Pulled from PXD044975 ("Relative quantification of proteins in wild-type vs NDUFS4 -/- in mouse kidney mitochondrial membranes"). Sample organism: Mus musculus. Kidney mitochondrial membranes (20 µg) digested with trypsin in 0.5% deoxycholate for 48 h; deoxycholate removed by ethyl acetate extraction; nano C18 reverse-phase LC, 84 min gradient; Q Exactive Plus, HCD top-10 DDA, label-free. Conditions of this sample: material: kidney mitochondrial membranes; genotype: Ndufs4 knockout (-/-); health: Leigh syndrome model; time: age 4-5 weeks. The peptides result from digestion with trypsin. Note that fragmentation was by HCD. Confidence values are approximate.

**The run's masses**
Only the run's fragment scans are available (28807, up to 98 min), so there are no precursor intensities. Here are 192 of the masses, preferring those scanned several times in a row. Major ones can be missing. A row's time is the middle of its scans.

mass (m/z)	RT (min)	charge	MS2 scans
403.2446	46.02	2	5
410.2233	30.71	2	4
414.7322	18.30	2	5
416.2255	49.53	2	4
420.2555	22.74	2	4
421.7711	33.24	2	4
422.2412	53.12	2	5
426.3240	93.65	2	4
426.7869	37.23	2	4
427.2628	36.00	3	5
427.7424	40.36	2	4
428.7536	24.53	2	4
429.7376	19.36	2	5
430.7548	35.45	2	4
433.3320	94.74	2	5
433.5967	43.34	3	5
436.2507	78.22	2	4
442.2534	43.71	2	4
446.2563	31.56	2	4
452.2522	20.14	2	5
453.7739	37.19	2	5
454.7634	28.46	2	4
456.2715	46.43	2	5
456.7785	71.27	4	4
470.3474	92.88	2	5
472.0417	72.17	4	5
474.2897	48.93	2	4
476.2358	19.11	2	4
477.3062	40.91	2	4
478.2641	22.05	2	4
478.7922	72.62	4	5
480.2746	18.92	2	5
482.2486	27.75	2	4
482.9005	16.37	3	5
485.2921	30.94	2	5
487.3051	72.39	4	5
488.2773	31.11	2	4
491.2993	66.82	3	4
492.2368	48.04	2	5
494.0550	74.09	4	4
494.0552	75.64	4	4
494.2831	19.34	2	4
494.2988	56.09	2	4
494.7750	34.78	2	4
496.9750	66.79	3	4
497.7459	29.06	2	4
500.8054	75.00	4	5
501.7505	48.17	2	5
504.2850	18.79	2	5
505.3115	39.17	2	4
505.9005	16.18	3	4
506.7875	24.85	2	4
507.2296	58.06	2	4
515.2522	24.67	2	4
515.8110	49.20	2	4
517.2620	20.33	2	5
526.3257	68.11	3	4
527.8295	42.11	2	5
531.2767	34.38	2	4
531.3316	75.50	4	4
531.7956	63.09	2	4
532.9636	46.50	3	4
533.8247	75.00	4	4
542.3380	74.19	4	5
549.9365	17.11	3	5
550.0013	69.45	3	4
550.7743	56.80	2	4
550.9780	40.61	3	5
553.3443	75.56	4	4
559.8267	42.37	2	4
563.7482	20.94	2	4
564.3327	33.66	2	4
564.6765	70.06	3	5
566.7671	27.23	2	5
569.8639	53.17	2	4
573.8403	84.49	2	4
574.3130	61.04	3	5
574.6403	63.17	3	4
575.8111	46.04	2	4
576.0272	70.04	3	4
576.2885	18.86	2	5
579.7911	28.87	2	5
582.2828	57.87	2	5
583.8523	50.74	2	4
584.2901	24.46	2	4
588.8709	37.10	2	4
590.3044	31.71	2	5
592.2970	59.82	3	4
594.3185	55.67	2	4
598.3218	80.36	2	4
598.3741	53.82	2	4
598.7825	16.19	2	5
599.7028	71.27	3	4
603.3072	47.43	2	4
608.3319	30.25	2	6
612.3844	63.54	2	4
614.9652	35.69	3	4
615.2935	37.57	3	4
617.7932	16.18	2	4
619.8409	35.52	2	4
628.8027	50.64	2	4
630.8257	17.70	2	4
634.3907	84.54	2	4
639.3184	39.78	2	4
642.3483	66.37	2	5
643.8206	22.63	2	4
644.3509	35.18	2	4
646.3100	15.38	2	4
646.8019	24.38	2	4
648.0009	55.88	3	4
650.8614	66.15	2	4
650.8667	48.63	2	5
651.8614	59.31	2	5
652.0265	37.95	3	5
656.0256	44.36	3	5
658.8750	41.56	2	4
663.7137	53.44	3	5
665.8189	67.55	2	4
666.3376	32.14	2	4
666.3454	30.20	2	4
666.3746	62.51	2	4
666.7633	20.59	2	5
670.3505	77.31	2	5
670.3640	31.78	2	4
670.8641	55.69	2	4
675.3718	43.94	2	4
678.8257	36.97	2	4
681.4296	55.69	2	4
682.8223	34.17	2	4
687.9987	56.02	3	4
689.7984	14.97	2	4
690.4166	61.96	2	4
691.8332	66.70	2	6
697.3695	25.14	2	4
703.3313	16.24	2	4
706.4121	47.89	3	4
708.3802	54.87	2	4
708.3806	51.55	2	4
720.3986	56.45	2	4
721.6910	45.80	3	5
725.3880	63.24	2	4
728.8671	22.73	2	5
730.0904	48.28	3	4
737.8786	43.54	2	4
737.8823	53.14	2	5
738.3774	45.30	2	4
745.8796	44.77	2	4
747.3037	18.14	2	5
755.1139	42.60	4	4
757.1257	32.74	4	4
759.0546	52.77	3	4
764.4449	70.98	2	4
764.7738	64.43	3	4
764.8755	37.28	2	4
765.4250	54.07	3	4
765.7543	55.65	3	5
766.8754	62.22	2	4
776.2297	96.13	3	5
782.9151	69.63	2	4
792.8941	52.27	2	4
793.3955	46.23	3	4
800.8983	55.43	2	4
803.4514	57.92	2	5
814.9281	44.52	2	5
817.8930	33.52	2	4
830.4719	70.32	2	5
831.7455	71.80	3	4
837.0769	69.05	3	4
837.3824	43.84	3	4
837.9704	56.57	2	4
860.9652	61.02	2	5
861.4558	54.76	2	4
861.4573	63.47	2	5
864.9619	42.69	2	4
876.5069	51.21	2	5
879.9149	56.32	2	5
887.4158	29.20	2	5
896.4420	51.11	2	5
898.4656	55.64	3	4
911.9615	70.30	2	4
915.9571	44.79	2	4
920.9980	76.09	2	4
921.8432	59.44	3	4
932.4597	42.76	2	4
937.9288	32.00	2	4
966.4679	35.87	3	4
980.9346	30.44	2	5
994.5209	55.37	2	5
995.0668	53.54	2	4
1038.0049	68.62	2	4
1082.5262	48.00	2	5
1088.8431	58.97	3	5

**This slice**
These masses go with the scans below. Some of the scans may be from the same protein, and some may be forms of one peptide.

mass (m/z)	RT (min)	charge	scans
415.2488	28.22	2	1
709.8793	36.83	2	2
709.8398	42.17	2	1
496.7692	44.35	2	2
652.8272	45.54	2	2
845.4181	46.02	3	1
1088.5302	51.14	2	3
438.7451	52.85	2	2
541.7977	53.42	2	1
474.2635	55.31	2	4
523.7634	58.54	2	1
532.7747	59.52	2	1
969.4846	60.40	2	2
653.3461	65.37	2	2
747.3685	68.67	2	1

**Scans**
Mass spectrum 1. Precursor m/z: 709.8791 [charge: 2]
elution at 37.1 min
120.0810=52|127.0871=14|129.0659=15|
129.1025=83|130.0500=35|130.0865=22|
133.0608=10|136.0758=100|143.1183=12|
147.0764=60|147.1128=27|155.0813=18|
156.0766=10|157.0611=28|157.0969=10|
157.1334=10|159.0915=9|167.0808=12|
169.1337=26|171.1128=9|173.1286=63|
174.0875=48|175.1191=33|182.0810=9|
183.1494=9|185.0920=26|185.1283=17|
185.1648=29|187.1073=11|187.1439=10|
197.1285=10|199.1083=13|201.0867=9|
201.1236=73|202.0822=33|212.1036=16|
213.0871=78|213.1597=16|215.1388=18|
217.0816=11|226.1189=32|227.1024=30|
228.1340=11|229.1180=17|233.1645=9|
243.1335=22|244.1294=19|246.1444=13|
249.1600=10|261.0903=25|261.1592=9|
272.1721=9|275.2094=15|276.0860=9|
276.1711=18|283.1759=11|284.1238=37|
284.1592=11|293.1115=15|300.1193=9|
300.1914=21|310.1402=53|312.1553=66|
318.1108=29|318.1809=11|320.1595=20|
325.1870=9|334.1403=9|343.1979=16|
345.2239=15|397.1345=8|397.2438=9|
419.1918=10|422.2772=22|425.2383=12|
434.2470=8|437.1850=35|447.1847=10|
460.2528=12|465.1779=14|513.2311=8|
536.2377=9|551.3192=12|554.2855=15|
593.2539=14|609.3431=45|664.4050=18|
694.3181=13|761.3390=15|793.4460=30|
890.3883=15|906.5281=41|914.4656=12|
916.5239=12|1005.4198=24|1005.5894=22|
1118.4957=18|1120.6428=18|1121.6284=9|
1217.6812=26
Ion assignments: 129.1025 is y1-H2O | 312.1553 is internal PDV | 120.0810 is immonium F | 174.0875 is a2 | 609.3431 is y10^2+ | 906.5281 is y7 | 202.0822 is b2 | 793.4460 is y6 | 147.1128 is y1 | 1217.6812 is y10 | 422.2772 is y3 | 130.0865 is y1-NH3 | 1005.5894 is y8 | 664.4050 is y5 | 554.2855 is internal PDVLE | 275.2094 is y2 | 551.3192 is y4 | 425.2383 is internal PDVL | 300.1193 is internal SPD | 397.1345 is b4-NH3 | 513.2311 is b5
ID: NSPDVLEIEFKK
Match confidence: confident, 99%
Competing matches: nothing close
Protein: Argininosuccinate synthase (Ass1, P16460)

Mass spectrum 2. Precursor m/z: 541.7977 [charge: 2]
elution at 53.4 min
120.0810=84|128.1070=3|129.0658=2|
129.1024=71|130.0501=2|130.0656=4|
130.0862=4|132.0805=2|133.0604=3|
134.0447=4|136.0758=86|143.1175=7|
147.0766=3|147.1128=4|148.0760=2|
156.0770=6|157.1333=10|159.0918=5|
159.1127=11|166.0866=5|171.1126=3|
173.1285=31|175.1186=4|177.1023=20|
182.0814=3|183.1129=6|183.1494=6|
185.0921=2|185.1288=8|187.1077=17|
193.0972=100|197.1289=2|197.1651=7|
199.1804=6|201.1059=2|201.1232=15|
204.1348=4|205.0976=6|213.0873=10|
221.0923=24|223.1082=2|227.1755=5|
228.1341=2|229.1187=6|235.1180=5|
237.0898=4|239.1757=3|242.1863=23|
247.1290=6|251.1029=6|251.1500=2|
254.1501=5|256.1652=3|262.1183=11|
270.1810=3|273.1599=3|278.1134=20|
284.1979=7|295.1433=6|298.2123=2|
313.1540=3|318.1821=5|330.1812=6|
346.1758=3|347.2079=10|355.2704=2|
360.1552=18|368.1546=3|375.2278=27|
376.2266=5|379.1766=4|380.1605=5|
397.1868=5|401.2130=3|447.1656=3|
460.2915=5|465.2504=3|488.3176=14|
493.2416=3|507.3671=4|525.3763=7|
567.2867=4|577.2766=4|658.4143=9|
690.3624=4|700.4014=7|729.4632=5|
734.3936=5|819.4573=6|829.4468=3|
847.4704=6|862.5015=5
Ion assignments: 193.0972 is a2 | 136.0758 is immonium Y | 120.0810 is immonium F | 375.2278 is y3 | 221.0923 is b2 | 242.1863 is internal IK | 278.1134 is b3 | 177.1023 is internal GF-CO | 262.1183 is internal GFG | 658.4143 is y6 | 143.1175 is internal GL-CO | 284.1979 is internal GLI | 205.0976 is internal GF | 199.1804 is internal LI-CO | 247.1290 is y2 | 229.1187 is y2-H2O | 862.5015 is y8 | 227.1755 is internal LI | 318.1821 is internal FGL | 134.0447 is y1 | 577.2766 is b6-H2O | 690.3624 is b7-H2O | 171.1126 is internal GL | 355.2704 is internal LIK
ID: GYGFGLIKLD
Match confidence: probable, 90%
Competing matches: nothing close
Protein: Non-selective voltage-gated ion channel VDAC1 (Vdac1, Q60932)

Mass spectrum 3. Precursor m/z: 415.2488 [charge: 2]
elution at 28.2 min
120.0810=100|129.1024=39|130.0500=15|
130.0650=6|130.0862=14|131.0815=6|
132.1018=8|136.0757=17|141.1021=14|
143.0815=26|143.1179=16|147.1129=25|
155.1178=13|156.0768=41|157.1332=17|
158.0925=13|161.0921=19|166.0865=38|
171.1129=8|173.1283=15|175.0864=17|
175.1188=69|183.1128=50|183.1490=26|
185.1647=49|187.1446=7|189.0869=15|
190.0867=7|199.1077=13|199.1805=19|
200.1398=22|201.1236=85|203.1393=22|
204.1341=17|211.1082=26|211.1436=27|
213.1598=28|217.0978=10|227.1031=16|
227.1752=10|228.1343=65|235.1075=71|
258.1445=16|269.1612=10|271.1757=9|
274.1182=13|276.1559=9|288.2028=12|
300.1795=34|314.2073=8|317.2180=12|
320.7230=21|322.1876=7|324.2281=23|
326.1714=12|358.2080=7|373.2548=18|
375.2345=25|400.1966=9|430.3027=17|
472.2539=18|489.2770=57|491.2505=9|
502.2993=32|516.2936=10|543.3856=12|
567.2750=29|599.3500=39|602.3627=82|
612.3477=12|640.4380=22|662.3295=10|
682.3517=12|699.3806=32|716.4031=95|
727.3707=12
Ion assignments: 716.4031 is y6 | 602.3627 is y5 | 175.1188 is y1 | 228.1343 is b2 | 489.2770 is y4 | 699.3806 is y6-NH3 | 211.1082 is b2-NH3 | 375.2345 is y3 | 200.1398 is a2 | 472.2539 is y4-NH3 | 158.0925 is y1-NH3 | 288.2028 is y2 | 271.1757 is y2-NH3 | 358.2080 is y3-NH3
ID: ININSLR
Match confidence: confident, 99%
Competing matches: nothing close
Protein: Argininosuccinate synthase (Ass1, P16460)

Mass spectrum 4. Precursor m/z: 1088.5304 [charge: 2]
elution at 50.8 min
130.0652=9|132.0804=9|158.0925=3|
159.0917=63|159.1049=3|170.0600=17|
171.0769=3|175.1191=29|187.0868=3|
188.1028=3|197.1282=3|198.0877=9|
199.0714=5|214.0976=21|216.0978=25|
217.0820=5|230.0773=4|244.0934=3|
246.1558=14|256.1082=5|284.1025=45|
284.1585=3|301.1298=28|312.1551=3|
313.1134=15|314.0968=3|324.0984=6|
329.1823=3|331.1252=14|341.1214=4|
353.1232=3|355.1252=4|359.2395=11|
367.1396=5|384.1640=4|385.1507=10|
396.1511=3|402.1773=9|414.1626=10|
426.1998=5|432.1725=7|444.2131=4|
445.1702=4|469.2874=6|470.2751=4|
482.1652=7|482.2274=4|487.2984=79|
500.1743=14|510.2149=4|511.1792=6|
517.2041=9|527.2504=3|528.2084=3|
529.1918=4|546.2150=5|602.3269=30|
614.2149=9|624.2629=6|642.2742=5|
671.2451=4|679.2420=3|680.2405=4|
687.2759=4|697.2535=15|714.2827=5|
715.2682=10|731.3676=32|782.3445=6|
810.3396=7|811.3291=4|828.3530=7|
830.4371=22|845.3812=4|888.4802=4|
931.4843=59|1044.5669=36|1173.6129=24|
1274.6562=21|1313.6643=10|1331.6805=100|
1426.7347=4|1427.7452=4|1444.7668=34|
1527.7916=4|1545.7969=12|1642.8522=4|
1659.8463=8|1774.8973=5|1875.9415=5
Ion assignments: 1331.6805 is y12 | 487.2984 is y4 | 159.0917 is immonium W | 931.4843 is y8 | 284.1025 is b2-NH3 | 1044.5669 is y9 | 1444.7668 is y13 | 731.3676 is y6 | 602.3269 is y5 | 175.1191 is y1 | 301.1298 is b2 | 216.0978 is internal NT | 1173.6129 is y10 | 830.4371 is y7 | 1274.6562 is y11 | 313.1134 is internal NTD-H2O | 331.1252 is internal NTD | 246.1558 is y2 | 500.1743 is b4-NH3 | 359.2395 is y3 | 715.2682 is b6-NH3 | 385.1507 is b3-NH3 | 1313.6643 is y12-H2O | 614.2149 is b5-NH3 | 198.0877 is internal NT-H2O | 517.2041 is b4 | 402.1773 is b3 | 1659.8463 is y15 | 828.3530 is b7-NH3 | 432.1725 is internal TDNT | 469.2874 is y4-H2O | 1774.8973 is y16 | 1875.9415 is y17 | 217.0820 is internal TD | 199.0714 is internal TD-H2O | 714.2827 is b6-H2O | 230.0773 is internal DN | 1427.7452 is y13-NH3 | 470.2751 is y4-NH3 | 1527.7916 is y14-H2O | 384.1640 is b3-H2O | 845.3812 is b7 | 445.1702 is internal NTDN | 244.0934 is internal DQ | 329.1823 is internal NTL | 188.1028 is internal NT-CO | 158.0925 is y1-NH3
ID: WNTDNTLGTEITVEDQLAR
Match confidence: confident, 99%
Competing matches: nothing close
Protein: Non-selective voltage-gated ion channel VDAC1 (Vdac1, Q60932)

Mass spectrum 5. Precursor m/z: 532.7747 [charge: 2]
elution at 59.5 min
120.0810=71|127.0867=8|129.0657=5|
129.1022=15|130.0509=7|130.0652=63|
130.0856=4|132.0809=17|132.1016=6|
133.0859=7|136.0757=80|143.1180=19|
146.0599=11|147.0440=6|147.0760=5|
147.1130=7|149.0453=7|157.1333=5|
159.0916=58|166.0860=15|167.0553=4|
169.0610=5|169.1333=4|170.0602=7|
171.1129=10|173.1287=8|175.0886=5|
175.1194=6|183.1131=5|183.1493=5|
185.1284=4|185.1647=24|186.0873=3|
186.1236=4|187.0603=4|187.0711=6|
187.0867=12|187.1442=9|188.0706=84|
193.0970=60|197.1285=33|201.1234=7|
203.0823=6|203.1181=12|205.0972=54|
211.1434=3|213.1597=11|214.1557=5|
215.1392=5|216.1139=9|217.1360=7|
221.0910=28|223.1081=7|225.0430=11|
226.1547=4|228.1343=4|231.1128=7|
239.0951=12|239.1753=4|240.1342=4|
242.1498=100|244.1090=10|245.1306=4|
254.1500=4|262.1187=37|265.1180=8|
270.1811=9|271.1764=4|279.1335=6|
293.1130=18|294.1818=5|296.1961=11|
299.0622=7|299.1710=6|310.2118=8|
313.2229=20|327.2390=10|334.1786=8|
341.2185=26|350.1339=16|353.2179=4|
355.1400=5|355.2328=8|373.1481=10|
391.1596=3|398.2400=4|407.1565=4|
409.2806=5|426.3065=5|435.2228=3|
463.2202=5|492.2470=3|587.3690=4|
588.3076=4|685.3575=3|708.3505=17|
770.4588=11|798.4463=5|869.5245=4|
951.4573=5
Ion assignments: 242.1498 is b3 | 136.0757 is immonium Y | 159.0916 is immonium W | 205.0972 is y1 | 262.1187 is y2 | 341.2185 is b4 | 313.2229 is a4 | 350.1339 is internal GYE | 187.0867 is y1-H2O | 373.1481 is y3-H2O | 244.1090 is y2-H2O | 270.1811 is internal VLG | 334.1786 is internal LGY | 463.2202 is internal LGYE | 129.0657 is b2 | 214.1557 is a3 | 407.1565 is internal GYEG | 391.1596 is y3
ID: GALVLGYEGW
Match confidence: confident, 99%
Competing matches: nothing close
Protein: Non-selective voltage-gated ion channel VDAC1 (Vdac1, Q60932)

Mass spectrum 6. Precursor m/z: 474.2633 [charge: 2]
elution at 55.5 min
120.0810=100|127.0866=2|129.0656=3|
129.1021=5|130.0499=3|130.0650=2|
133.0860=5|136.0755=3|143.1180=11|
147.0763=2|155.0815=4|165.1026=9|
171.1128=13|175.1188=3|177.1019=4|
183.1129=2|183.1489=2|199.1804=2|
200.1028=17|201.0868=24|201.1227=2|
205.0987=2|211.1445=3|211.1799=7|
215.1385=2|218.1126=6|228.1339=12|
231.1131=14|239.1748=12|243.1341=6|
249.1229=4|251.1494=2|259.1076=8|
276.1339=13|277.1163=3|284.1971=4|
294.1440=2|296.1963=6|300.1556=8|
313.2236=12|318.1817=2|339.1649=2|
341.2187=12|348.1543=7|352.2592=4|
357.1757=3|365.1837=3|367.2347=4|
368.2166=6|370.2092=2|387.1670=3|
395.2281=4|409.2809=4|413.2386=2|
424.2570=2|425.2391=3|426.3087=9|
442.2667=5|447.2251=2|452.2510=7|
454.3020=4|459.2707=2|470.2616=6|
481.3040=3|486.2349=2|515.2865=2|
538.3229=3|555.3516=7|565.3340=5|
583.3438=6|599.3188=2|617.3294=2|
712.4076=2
Ion assignments: 120.0810 is immonium F | 201.0868 is y2-NH3 | 200.1028 is y2-H2O | 171.1128 is b2 | 276.1339 is internal FQ | 228.1339 is internal GLG | 313.2236 is a4 | 341.2187 is b4 | 143.1180 is a2 | 426.3087 is a5 | 300.1556 is internal GLE | 259.1076 is internal EF-H2O | 348.1543 is y3-NH3 | 555.3516 is a6 | 218.1126 is y2 | 583.3438 is b6 | 243.1341 is internal LE | 565.3340 is b6-H2O | 454.3020 is b5 | 284.1971 is b3 | 249.1229 is internal EF-CO | 365.1837 is y3 | 277.1163 is internal EF | 215.1385 is internal LE-CO | 413.2386 is internal LGLE | 712.4076 is b7-H2O | 447.2251 is internal GLEF
ID: LGLGLEFQA
Match confidence: confident, 99%
Competing matches: nothing close
Protein: Non-selective voltage-gated ion channel VDAC1 (Vdac1, Q60932)

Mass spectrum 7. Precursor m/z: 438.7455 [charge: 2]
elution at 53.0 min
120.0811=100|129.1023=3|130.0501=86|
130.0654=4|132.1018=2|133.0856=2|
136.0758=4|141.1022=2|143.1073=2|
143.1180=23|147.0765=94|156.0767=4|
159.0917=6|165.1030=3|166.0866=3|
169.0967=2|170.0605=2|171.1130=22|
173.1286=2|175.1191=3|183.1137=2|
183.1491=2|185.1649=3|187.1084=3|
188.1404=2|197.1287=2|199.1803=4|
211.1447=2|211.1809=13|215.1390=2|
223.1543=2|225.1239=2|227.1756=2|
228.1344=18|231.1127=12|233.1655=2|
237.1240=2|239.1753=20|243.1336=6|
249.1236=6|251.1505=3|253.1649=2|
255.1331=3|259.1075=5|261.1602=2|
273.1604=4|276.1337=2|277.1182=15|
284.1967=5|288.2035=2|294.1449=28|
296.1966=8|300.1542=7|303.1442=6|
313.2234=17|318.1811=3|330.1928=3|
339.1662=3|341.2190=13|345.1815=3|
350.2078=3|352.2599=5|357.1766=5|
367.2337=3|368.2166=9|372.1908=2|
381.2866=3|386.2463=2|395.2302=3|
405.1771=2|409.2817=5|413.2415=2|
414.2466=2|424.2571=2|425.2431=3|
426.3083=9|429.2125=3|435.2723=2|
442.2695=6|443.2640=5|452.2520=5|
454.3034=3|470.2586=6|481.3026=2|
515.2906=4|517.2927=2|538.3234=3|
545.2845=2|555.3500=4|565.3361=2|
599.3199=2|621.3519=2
Compared with scan 6, this peptide measures about 71.04 Da lighter. Shared peaks include that scan's b2, b3, b4 and b5. Shifted by that mass: that scan's y2 to 147.0765 (y1 here), y3 to 294.1449 (y2 here).
Ion assignments: 120.0811 is immonium F | 147.0765 is y1 | 130.0501 is y1-NH3 | 294.1449 is y2 | 143.1180 is a2 | 171.1130 is b2 | 228.1344 is internal GLG | 313.2234 is a4 | 277.1182 is y2-NH3 | 341.2190 is b4 | 426.3083 is a5 | 300.1542 is internal GLE | 243.1336 is internal LE | 284.1967 is b3 | 454.3034 is b5 | 276.1337 is y2-H2O | 565.3361 is b6-H2O | 215.1390 is internal LE-CO | 405.1771 is y3-H2O | 225.1239 is internal LE-H2O | 413.2415 is internal LGLE
ID: LGLGLEFQ
Match confidence: confident, 98%
Competing matches: nothing close
Protein: Non-selective voltage-gated ion channel VDAC1 (Vdac1, Q60932)

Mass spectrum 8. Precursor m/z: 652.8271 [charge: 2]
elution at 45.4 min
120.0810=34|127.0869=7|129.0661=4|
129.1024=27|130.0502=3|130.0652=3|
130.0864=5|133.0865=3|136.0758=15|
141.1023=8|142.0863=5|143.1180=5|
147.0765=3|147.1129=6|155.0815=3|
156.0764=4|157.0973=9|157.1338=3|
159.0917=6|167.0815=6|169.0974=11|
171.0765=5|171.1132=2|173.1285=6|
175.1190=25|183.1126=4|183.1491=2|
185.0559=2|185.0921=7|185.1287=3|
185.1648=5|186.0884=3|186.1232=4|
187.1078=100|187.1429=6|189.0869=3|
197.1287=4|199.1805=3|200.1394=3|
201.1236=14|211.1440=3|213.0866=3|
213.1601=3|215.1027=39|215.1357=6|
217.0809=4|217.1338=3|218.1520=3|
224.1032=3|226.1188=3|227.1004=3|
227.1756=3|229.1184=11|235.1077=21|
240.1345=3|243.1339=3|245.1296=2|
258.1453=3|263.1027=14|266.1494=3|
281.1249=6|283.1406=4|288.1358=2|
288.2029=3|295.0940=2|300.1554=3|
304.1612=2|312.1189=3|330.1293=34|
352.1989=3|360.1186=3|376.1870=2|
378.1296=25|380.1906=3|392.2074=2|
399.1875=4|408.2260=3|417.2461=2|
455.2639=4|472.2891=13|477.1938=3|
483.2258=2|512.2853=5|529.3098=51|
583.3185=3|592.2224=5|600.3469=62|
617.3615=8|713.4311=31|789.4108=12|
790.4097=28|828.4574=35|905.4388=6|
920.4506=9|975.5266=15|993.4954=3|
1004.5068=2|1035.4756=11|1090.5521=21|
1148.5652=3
Ion assignments: 187.1078 is a2 | 600.3469 is y6 | 529.3098 is y5 | 215.1027 is b2 | 828.4574 is y8 | 330.1293 is b3 | 120.0810 is immonium F | 713.4311 is y7 | 378.1296 is internal DFD | 175.1190 is y1 | 235.1077 is internal DF-CO | 1090.5521 is y10 | 975.5266 is y9 | 263.1027 is internal DF | 201.1236 is internal SI | 472.2891 is y4 | 229.1184 is internal DI | 157.0973 is internal PS-CO | 127.0869 is internal GP-CO | 185.0921 is internal PS | 173.1285 is internal SI-CO | 167.0815 is internal PS-H2O | 512.2853 is y5-NH3 | 592.2224 is b5 | 455.2639 is y4-NH3 | 129.0661 is internal AG | 183.1126 is internal SI-H2O | 477.1938 is b4 | 226.1188 is internal AGP | 155.0815 is internal GP | 312.1189 is b3-H2O | 583.3185 is y6-NH3 | 288.2029 is y2 | 157.1338 is internal IA-CO | 185.1287 is internal IA | 300.1554 is internal DIA | 376.1870 is internal FDI
ID: DVDFDIAGPSIR
Match confidence: confident, 99%
Competing matches: nothing close
Protein: Non-selective voltage-gated ion channel VDAC1 (Vdac1, Q60932)

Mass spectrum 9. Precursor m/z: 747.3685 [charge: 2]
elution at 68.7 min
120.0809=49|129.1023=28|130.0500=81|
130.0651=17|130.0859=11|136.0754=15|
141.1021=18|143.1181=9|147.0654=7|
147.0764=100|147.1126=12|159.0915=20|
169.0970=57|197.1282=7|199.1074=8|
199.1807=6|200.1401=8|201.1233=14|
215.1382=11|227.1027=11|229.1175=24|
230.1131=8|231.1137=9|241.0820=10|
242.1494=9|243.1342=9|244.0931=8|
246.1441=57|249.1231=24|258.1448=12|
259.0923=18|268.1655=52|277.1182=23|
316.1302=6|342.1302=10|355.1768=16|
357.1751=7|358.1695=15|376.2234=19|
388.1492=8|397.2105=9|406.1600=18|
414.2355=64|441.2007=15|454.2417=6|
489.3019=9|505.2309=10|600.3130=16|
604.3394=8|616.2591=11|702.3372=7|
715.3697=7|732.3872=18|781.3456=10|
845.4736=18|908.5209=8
Ion assignments: 147.0764 is y1 | 130.0500 is y1-NH3 | 414.2355 is y4 | 169.0970 is internal PA | 246.1441 is y2 | 268.1655 is internal PAV | 120.0809 is immonium F | 229.1175 is y2-NH3 | 249.1231 is a2 | 277.1182 is b2 | 159.0915 is immonium W | 406.1600 is internal EEF | 141.1021 is internal PA-CO | 259.0923 is internal EE | 355.1768 is internal WPA | 600.3130 is y5 | 616.2591 is b5-H2O | 781.3456 is b6 | 241.0820 is internal EE-H2O | 505.2309 is b4 | 397.2105 is y4-NH3 | 388.1492 is internal EEF-H2O | 454.2417 is internal WPAV
ID: EFVEEFIWPAVQ
Match confidence: probable, 95%
Competing matches: nothing close
Protein: Argininosuccinate synthase (Ass1, P16460)

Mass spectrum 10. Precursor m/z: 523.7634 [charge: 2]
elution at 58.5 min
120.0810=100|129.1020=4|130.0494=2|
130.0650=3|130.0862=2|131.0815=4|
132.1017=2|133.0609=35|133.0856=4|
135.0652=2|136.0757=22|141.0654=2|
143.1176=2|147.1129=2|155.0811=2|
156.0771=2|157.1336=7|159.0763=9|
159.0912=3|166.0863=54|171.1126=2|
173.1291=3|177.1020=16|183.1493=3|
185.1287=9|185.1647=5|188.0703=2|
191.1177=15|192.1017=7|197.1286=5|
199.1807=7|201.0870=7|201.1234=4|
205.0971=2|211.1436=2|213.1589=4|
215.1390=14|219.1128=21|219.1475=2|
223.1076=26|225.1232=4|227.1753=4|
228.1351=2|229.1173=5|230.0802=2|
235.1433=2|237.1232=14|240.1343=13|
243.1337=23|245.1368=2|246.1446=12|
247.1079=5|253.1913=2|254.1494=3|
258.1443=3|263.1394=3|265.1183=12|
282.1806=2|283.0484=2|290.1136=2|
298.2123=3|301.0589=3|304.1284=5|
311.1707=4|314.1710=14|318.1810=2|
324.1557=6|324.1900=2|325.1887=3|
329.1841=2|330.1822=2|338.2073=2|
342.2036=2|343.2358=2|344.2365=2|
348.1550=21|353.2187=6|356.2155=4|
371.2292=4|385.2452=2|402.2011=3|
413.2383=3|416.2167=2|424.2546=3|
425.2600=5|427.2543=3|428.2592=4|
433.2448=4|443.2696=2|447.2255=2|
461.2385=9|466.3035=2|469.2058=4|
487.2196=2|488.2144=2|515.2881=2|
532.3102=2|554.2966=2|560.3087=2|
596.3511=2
Ion assignments: 120.0810 is immonium F | 166.0863 is y1 | 223.1076 is y2 | 243.1337 is internal EL | 136.0757 is immonium Y | 219.1128 is b2 | 348.1550 is b3 | 191.1177 is a2 | 314.1710 is internal AEL | 237.1232 is internal YT-CO | 215.1390 is internal EL-CO | 265.1183 is internal YT | 461.2385 is b4 | 159.0763 is internal TG | 201.0870 is internal AE | 324.1557 is y3 | 185.1647 is internal LV-CO | 247.1079 is internal YT-H2O | 213.1589 is internal LV | 469.2058 is y4-H2O | 433.2448 is a4 | 225.1232 is internal EL-H2O | 131.0815 is internal TG-CO | 413.2383 is internal AELV | 263.1394 is internal VY | 532.3102 is a5 | 560.3087 is b5 | 342.2036 is internal ELV | 141.0654 is internal TG-H2O | 487.2196 is y4 | 324.1900 is internal ELV-H2O | 205.0971 is y2-H2O | 235.1433 is internal VY-CO
ID: FAELVYTGF
Match confidence: confident, 99%
Competing matches: nothing close
Protein: Argininosuccinate synthase (Ass1, P16460)

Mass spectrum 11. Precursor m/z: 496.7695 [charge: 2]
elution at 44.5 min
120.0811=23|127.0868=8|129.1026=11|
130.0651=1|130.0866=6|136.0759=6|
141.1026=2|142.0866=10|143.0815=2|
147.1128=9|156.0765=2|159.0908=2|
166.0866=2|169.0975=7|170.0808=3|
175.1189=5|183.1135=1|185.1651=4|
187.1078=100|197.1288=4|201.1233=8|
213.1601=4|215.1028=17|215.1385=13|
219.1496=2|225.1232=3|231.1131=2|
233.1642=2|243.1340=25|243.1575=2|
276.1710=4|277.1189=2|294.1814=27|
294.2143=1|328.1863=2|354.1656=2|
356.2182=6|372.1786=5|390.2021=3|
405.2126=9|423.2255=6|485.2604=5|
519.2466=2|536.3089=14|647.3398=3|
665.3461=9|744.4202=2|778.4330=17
Ion assignments: 187.1078 is a2 | 294.1814 is y2 | 243.1340 is internal LE | 120.0811 is immonium F | 778.4330 is y6 | 215.1028 is b2 | 536.3089 is y4 | 215.1385 is internal LE-CO | 129.1026 is y1-H2O | 147.1128 is y1 | 405.2126 is y3-H2O | 665.3461 is y5 | 130.0866 is y1-NH3 | 423.2255 is y3 | 356.2182 is internal LEI | 485.2604 is internal LEIE | 372.1786 is internal EIE | 185.1651 is internal VL-CO | 276.1710 is y2-H2O | 213.1601 is internal VL | 647.3398 is y5-H2O | 225.1232 is internal LE-H2O | 390.2021 is internal IEF | 277.1189 is internal EF | 328.1863 is b3 | 354.1656 is internal EIE-H2O | 519.2466 is internal EIEF
ID: DVLEIEFK
Match confidence: confident, 99%
Competing matches: nothing close
Protein: Argininosuccinate synthase (Ass1, P16460)

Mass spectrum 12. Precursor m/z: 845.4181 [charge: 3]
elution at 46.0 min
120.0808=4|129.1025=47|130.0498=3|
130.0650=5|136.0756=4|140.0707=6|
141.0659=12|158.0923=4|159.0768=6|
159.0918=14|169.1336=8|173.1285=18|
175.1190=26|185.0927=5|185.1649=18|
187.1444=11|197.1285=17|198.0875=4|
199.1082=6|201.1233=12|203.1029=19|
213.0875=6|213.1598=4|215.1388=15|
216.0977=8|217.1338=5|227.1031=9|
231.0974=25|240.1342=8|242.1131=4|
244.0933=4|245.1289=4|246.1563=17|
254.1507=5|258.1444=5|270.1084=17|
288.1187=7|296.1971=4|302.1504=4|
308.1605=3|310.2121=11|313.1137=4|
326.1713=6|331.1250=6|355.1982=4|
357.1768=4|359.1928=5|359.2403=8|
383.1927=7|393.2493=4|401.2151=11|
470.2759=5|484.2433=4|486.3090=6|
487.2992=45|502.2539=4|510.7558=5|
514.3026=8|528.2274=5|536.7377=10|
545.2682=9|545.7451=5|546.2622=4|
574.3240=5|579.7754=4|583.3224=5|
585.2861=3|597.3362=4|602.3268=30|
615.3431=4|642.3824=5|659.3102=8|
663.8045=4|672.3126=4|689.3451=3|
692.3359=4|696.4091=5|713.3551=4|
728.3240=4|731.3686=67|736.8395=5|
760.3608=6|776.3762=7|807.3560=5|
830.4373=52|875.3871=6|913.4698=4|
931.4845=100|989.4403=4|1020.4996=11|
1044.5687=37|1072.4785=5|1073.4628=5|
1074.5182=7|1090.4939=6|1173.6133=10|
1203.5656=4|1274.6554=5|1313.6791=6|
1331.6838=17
Relative to scan 4, this peptide measures about 358.19 Da heavier. Shared peaks include that scan's y5, y6, y7, y8, y9, y10, y11 and y12. Shifted by that mass: scan 4's b2 to 659.3102 (b5 here), b3 to 760.3608 (b6 here), b4 to 875.3871 (b7 here), b7 to 1203.5656 (b10 here).
Ion assignments: 931.4845 is y8 | 731.3686 is y6 | 830.4373 is y7 | 487.2992 is y4 | 1044.5687 is y9 | 602.3268 is y5 | 175.1190 is y1 | 231.0974 is b2 | 203.1029 is a2 | 173.1285 is internal TV-CO | 197.1285 is internal TL-H2O | 1331.6838 is y12 | 246.1563 is y2 | 270.1084 is internal GTE-H2O | 215.1388 is internal TL | 159.0918 is immonium W | 141.0659 is internal GT-H2O | 201.1233 is internal TV | 187.1444 is internal TL-CO | 1173.6133 is y10 | 536.7377 is b9-H2O^2+ | 545.2682 is b4 | 359.2403 is y3 | 216.0977 is internal NT | 659.3102 is b5 | 240.1342 is internal EK-H2O | 288.1187 is internal GTE | 875.3871 is b7 | 760.3608 is b6 | 213.0875 is b2-H2O | 1313.6791 is y12-H2O | 159.0768 is internal GT | 331.1250 is internal NTD | 359.1928 is b3 | 1072.4785 is b9-H2O | 736.8395 is b13-H2O^2+ | 258.1444 is internal EK | 1073.4628 is b9-NH3 | 545.7451 is b9^2+ | 470.2759 is y4-NH3 | 1274.6554 is y11 | 198.0875 is internal NT-H2O | 1203.5656 is b10 | 913.4698 is y8-H2O | 713.3551 is y6-H2O | 313.1137 is internal NTD-H2O | 158.0923 is y1-NH3 | 672.3126 is b12-H2O^2+ | 244.0933 is internal DQ | 357.1768 is internal DQL | 989.4403 is b8
ID: TEKWNTDNTLGTEITVEDQLAR
Match confidence: confident, 99%
Competing matches: nothing close
Protein: Non-selective voltage-gated ion channel VDAC1 (Vdac1, Q60932)

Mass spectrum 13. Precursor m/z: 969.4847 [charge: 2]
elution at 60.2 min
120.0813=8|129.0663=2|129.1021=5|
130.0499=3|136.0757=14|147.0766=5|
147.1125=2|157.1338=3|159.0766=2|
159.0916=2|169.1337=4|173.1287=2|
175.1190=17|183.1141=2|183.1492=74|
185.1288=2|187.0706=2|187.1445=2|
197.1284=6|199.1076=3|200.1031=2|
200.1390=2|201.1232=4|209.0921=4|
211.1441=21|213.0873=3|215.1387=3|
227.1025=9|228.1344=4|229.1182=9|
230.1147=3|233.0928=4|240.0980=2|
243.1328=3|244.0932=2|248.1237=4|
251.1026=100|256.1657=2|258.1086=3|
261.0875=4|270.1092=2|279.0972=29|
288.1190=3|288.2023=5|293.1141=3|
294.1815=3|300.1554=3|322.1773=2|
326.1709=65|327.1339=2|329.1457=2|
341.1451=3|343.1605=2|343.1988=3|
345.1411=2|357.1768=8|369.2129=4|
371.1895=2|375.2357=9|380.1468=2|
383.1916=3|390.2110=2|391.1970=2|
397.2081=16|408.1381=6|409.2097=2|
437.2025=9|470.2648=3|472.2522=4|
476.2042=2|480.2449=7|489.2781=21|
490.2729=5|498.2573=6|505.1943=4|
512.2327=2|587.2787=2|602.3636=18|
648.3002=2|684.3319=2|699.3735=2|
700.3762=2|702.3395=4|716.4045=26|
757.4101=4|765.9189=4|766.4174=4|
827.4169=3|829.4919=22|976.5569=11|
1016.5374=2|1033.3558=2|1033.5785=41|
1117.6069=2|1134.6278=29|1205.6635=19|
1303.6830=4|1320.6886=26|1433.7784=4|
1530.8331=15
Compared with scan 3, the neutral mass is about 1108.47 Da heavier. The peaks in common include scan 3's y1, y2, y3, y4, y5 and y6.
Ion assignments: 251.1026 is a2 | 183.1492 is internal PI-CO | 326.1709 is internal PID | 1033.5785 is y9 | 1134.6278 is y10 | 279.0972 is b2 | 716.4045 is y6 | 1320.6886 is y12 | 829.4919 is y7 | 211.1441 is internal PI | 489.2781 is y4 | 1205.6635 is y11 | 602.3636 is y5 | 175.1190 is y1 | 397.2081 is internal PIDA | 1530.8331 is y14 | 136.0757 is immonium Y | 976.5569 is y8 | 375.2357 is y3 | 227.1025 is internal EP | 229.1182 is internal ID | 120.0813 is immonium F | 408.1381 is b3 | 498.2573 is internal PIDAT | 288.2023 is y2 | 1433.7784 is y13 | 261.0875 is b2-H2O | 201.1232 is internal SL | 505.1943 is b4 | 757.4101 is y14-NH3^2+ | 228.1344 is internal IN | 766.4174 is y14^2+ isotope | 472.2522 is y4-NH3 | 765.9189 is y14^2+ | 209.0921 is internal EP-H2O | 293.1141 is internal YE | 199.1076 is internal EP-CO | 300.1554 is internal IDA | 230.1147 is internal ATG | 288.1190 is internal DAT | 270.1092 is internal DAT-H2O | 159.0766 is internal TG | 699.3735 is y6-NH3 | 183.1141 is internal SL-H2O | 1117.6069 is y10-NH3 | 380.1468 is a3 | 345.1411 is internal DATG | 173.1287 is internal SL-CO | 200.1390 is internal IN-CO | 187.0706 is internal DA
ID: DYEPIDATGFININSLR
Match confidence: confident, 99%
Competing matches: nothing close
Protein: Argininosuccinate synthase (Ass1, P16460)

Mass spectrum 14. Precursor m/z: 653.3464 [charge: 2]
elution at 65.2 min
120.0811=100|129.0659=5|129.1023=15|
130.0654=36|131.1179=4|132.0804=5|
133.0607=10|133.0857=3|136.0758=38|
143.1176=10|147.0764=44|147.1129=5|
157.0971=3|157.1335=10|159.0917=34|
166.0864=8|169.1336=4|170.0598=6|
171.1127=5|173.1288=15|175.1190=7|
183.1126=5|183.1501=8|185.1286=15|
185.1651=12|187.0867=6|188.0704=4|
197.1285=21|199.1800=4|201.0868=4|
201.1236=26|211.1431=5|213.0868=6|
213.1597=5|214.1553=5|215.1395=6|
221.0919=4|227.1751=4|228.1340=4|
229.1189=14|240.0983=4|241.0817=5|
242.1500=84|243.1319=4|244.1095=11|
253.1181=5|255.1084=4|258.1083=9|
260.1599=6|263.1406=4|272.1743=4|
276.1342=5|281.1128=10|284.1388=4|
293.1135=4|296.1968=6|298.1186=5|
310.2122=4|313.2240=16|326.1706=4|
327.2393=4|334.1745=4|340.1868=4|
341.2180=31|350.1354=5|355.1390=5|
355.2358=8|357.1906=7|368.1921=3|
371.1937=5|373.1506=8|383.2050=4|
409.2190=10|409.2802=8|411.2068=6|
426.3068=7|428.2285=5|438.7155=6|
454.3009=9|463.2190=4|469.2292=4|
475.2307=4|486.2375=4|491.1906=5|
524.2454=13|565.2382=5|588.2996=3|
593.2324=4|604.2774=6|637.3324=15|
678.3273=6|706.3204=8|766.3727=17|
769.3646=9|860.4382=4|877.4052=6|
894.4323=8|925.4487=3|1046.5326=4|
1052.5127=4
Against scan 5, this peptide measures about 241.14 Da heavier. Shared peaks include that scan's b2, b3 and b4.
Ion assignments: 242.1500 is b3 | 147.0764 is y2 | 136.0758 is immonium Y | 159.0917 is immonium W | 341.2180 is b4 | 313.2240 is a4 | 454.3009 is b5 | 373.1506 is internal EGW | 426.3068 is a5 | 357.1906 is internal GWL | 260.1599 is y3 | 214.1553 is a3 | 129.0659 is b2 | 350.1354 is internal GYE | 355.1390 is internal EGW-H2O | 428.2285 is y4-H2O | 463.2190 is internal LGYE | 334.1745 is internal LGY | 1046.5326 is b10 | 486.2375 is internal EGWL
ID: GALVLGYEGWLAG
Match confidence: confident, 99%
Competing matches: nothing close
Protein: Non-selective voltage-gated ion channel VDAC1 (Vdac1, Q60932)

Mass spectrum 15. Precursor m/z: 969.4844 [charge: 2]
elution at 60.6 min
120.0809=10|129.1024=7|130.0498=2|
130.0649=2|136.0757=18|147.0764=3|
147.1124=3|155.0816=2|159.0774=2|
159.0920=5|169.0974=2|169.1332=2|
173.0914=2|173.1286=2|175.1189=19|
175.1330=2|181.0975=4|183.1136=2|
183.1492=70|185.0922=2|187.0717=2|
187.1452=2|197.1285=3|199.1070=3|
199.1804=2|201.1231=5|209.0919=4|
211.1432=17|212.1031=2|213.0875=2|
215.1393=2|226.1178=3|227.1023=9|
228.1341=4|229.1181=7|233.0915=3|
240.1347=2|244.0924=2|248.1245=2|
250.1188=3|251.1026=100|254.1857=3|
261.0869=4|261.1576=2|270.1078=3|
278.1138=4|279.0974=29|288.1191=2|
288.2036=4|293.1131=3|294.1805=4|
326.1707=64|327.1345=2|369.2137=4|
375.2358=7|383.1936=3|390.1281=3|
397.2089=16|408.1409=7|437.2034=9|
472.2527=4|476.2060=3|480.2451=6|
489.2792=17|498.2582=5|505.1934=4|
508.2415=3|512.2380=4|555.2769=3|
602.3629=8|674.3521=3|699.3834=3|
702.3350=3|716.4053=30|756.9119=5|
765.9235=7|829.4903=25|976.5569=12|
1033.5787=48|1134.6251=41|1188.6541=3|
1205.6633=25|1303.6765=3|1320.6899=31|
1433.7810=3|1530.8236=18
Same precursor as scan 13 and at about the same time. The peaks in common include scan 13's y8, y9, y10, y11, y12, y13, y14 and y14^2+.
Ion assignments: 251.1026 is a2 | 183.1492 is internal PI-CO | 326.1707 is internal PID | 1033.5787 is y9 | 1134.6251 is y10 | 1320.6899 is y12 | 716.4053 is y6 | 279.0974 is b2 | 1205.6633 is y11 | 829.4903 is y7 | 175.1189 is y1 | 136.0757 is immonium Y | 1530.8236 is y14 | 211.1432 is internal PI | 489.2792 is y4 | 397.2089 is internal PIDA | 976.5569 is y8 | 120.0809 is immonium F | 227.1023 is internal EP | 602.3629 is y5 | 375.2358 is y3 | 408.1409 is b3 | 765.9235 is y14^2+ | 229.1181 is internal ID | 498.2582 is internal PIDAT | 756.9119 is y14-H2O^2+ | 201.1231 is internal SL | 209.0919 is internal EP-H2O | 288.2036 is y2 | 261.0869 is b2-H2O | 472.2527 is y4-NH3 | 505.1934 is b4 | 228.1341 is internal IN | 390.1281 is b3-H2O | 270.1078 is internal DAT-H2O | 1303.6765 is y12-NH3 | 699.3834 is y6-NH3 | 1433.7810 is y13 | 199.1070 is internal EP-CO | 293.1131 is internal YE | 555.2769 is internal PIDATG | 261.1576 is internal FI | 288.1191 is internal DAT | 183.1136 is internal SL-H2O | 159.0774 is internal TG | 173.1286 is internal SL-CO | 155.0816 is internal AT-H2O | 173.0914 is internal AT | 187.0717 is internal DA
ID: DYEPIDATGFININSLR
Match confidence: confident, 99%
Competing matches: nothing close
Protein: Argininosuccinate synthase (Ass1, P16460)

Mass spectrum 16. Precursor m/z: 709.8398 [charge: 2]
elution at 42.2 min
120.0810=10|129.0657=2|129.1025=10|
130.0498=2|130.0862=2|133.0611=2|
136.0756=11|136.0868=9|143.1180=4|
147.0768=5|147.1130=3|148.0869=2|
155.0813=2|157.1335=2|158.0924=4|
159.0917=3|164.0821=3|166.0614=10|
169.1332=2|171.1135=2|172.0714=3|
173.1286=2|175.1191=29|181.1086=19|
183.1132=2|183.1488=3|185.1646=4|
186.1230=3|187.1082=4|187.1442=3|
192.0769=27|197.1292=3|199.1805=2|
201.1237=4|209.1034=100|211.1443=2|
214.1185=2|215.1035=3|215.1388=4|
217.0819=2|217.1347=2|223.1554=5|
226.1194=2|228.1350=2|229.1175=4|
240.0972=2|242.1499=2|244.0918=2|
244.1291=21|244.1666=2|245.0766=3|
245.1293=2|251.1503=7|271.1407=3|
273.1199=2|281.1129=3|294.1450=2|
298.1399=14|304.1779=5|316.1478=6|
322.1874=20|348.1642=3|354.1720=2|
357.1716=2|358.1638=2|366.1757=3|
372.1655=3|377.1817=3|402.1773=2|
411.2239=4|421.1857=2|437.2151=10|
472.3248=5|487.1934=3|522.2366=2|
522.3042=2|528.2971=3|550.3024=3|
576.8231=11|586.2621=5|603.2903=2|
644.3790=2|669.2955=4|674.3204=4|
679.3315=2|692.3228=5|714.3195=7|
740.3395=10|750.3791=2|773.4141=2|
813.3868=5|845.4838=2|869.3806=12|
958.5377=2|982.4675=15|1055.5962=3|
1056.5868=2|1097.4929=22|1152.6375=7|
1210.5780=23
Ion assignments: 209.1034 is b2 | 175.1191 is y1 | 1210.5780 is y10 | 1097.4929 is y9 | 322.1874 is b3 | 181.1086 is a2 | 982.4675 is y8 | 869.3806 is y7 | 740.3395 is y6 | 120.0810 is immonium F | 437.2151 is b4 | 251.1503 is internal HL | 223.1554 is internal HL-CO | 304.1779 is b3-H2O | 229.1175 is internal LD | 201.1237 is internal LD-CO | 674.3204 is y11^2+ | 158.0924 is y1-NH3 | 550.3024 is b5 | 366.1757 is internal HLD | 522.2366 is y4 | 273.1199 is y2-NH3 | 522.3042 is a5 | 750.3791 is b7 | 358.1638 is internal DIE | 421.1857 is y3
ID: AHLDIEAFTMDR
Match confidence: confident, 99%
Competing matches: nothing close
Protein: Argininosuccinate synthase (Ass1, P16460)

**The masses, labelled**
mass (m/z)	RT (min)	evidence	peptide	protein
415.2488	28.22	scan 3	ININSLR	Ass1
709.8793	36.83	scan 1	NSPDVLEIEFKK	Ass1
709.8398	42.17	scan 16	AHLDIEAFTMDR	Ass1
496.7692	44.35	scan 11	DVLEIEFK	Ass1
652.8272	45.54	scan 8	DVDFDIAGPSIR	Vdac1
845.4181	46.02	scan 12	TEKWNTDNTLGTEITVEDQLAR	Vdac1
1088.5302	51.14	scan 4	WNTDNTLGTEITVEDQLAR	Vdac1
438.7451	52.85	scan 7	LGLGLEFQ	Vdac1
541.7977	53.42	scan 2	GYGFGLIKLD	Vdac1
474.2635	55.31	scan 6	LGLGLEFQA	Vdac1
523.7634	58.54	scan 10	FAELVYTGF	Ass1
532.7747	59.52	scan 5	GALVLGYEGW	Vdac1
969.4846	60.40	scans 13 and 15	DYEPIDATGFININSLR	Ass1
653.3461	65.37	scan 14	GALVLGYEGWLAG	Vdac1
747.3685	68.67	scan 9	EFVEEFIWPAVQ	Ass1

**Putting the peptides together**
- Scans 1, 3, 9, 10, 11, 13, 15 and 16: 7 peptides of Argininosuccinate synthase (Ass1, P16460). These scans cover residues 67-78, 218-229, 293-304, 317-325 and 382-398 of its 412 residues.
- Scans 2, 4, 5, 6, 7, 8, 12 and 14: 8 peptides of Non-selective voltage-gated ion channel VDAC1 (Vdac1, Q60932). These scans cover residues 34-43, 85-106, 141-165 and 288-296 of its 296 residues.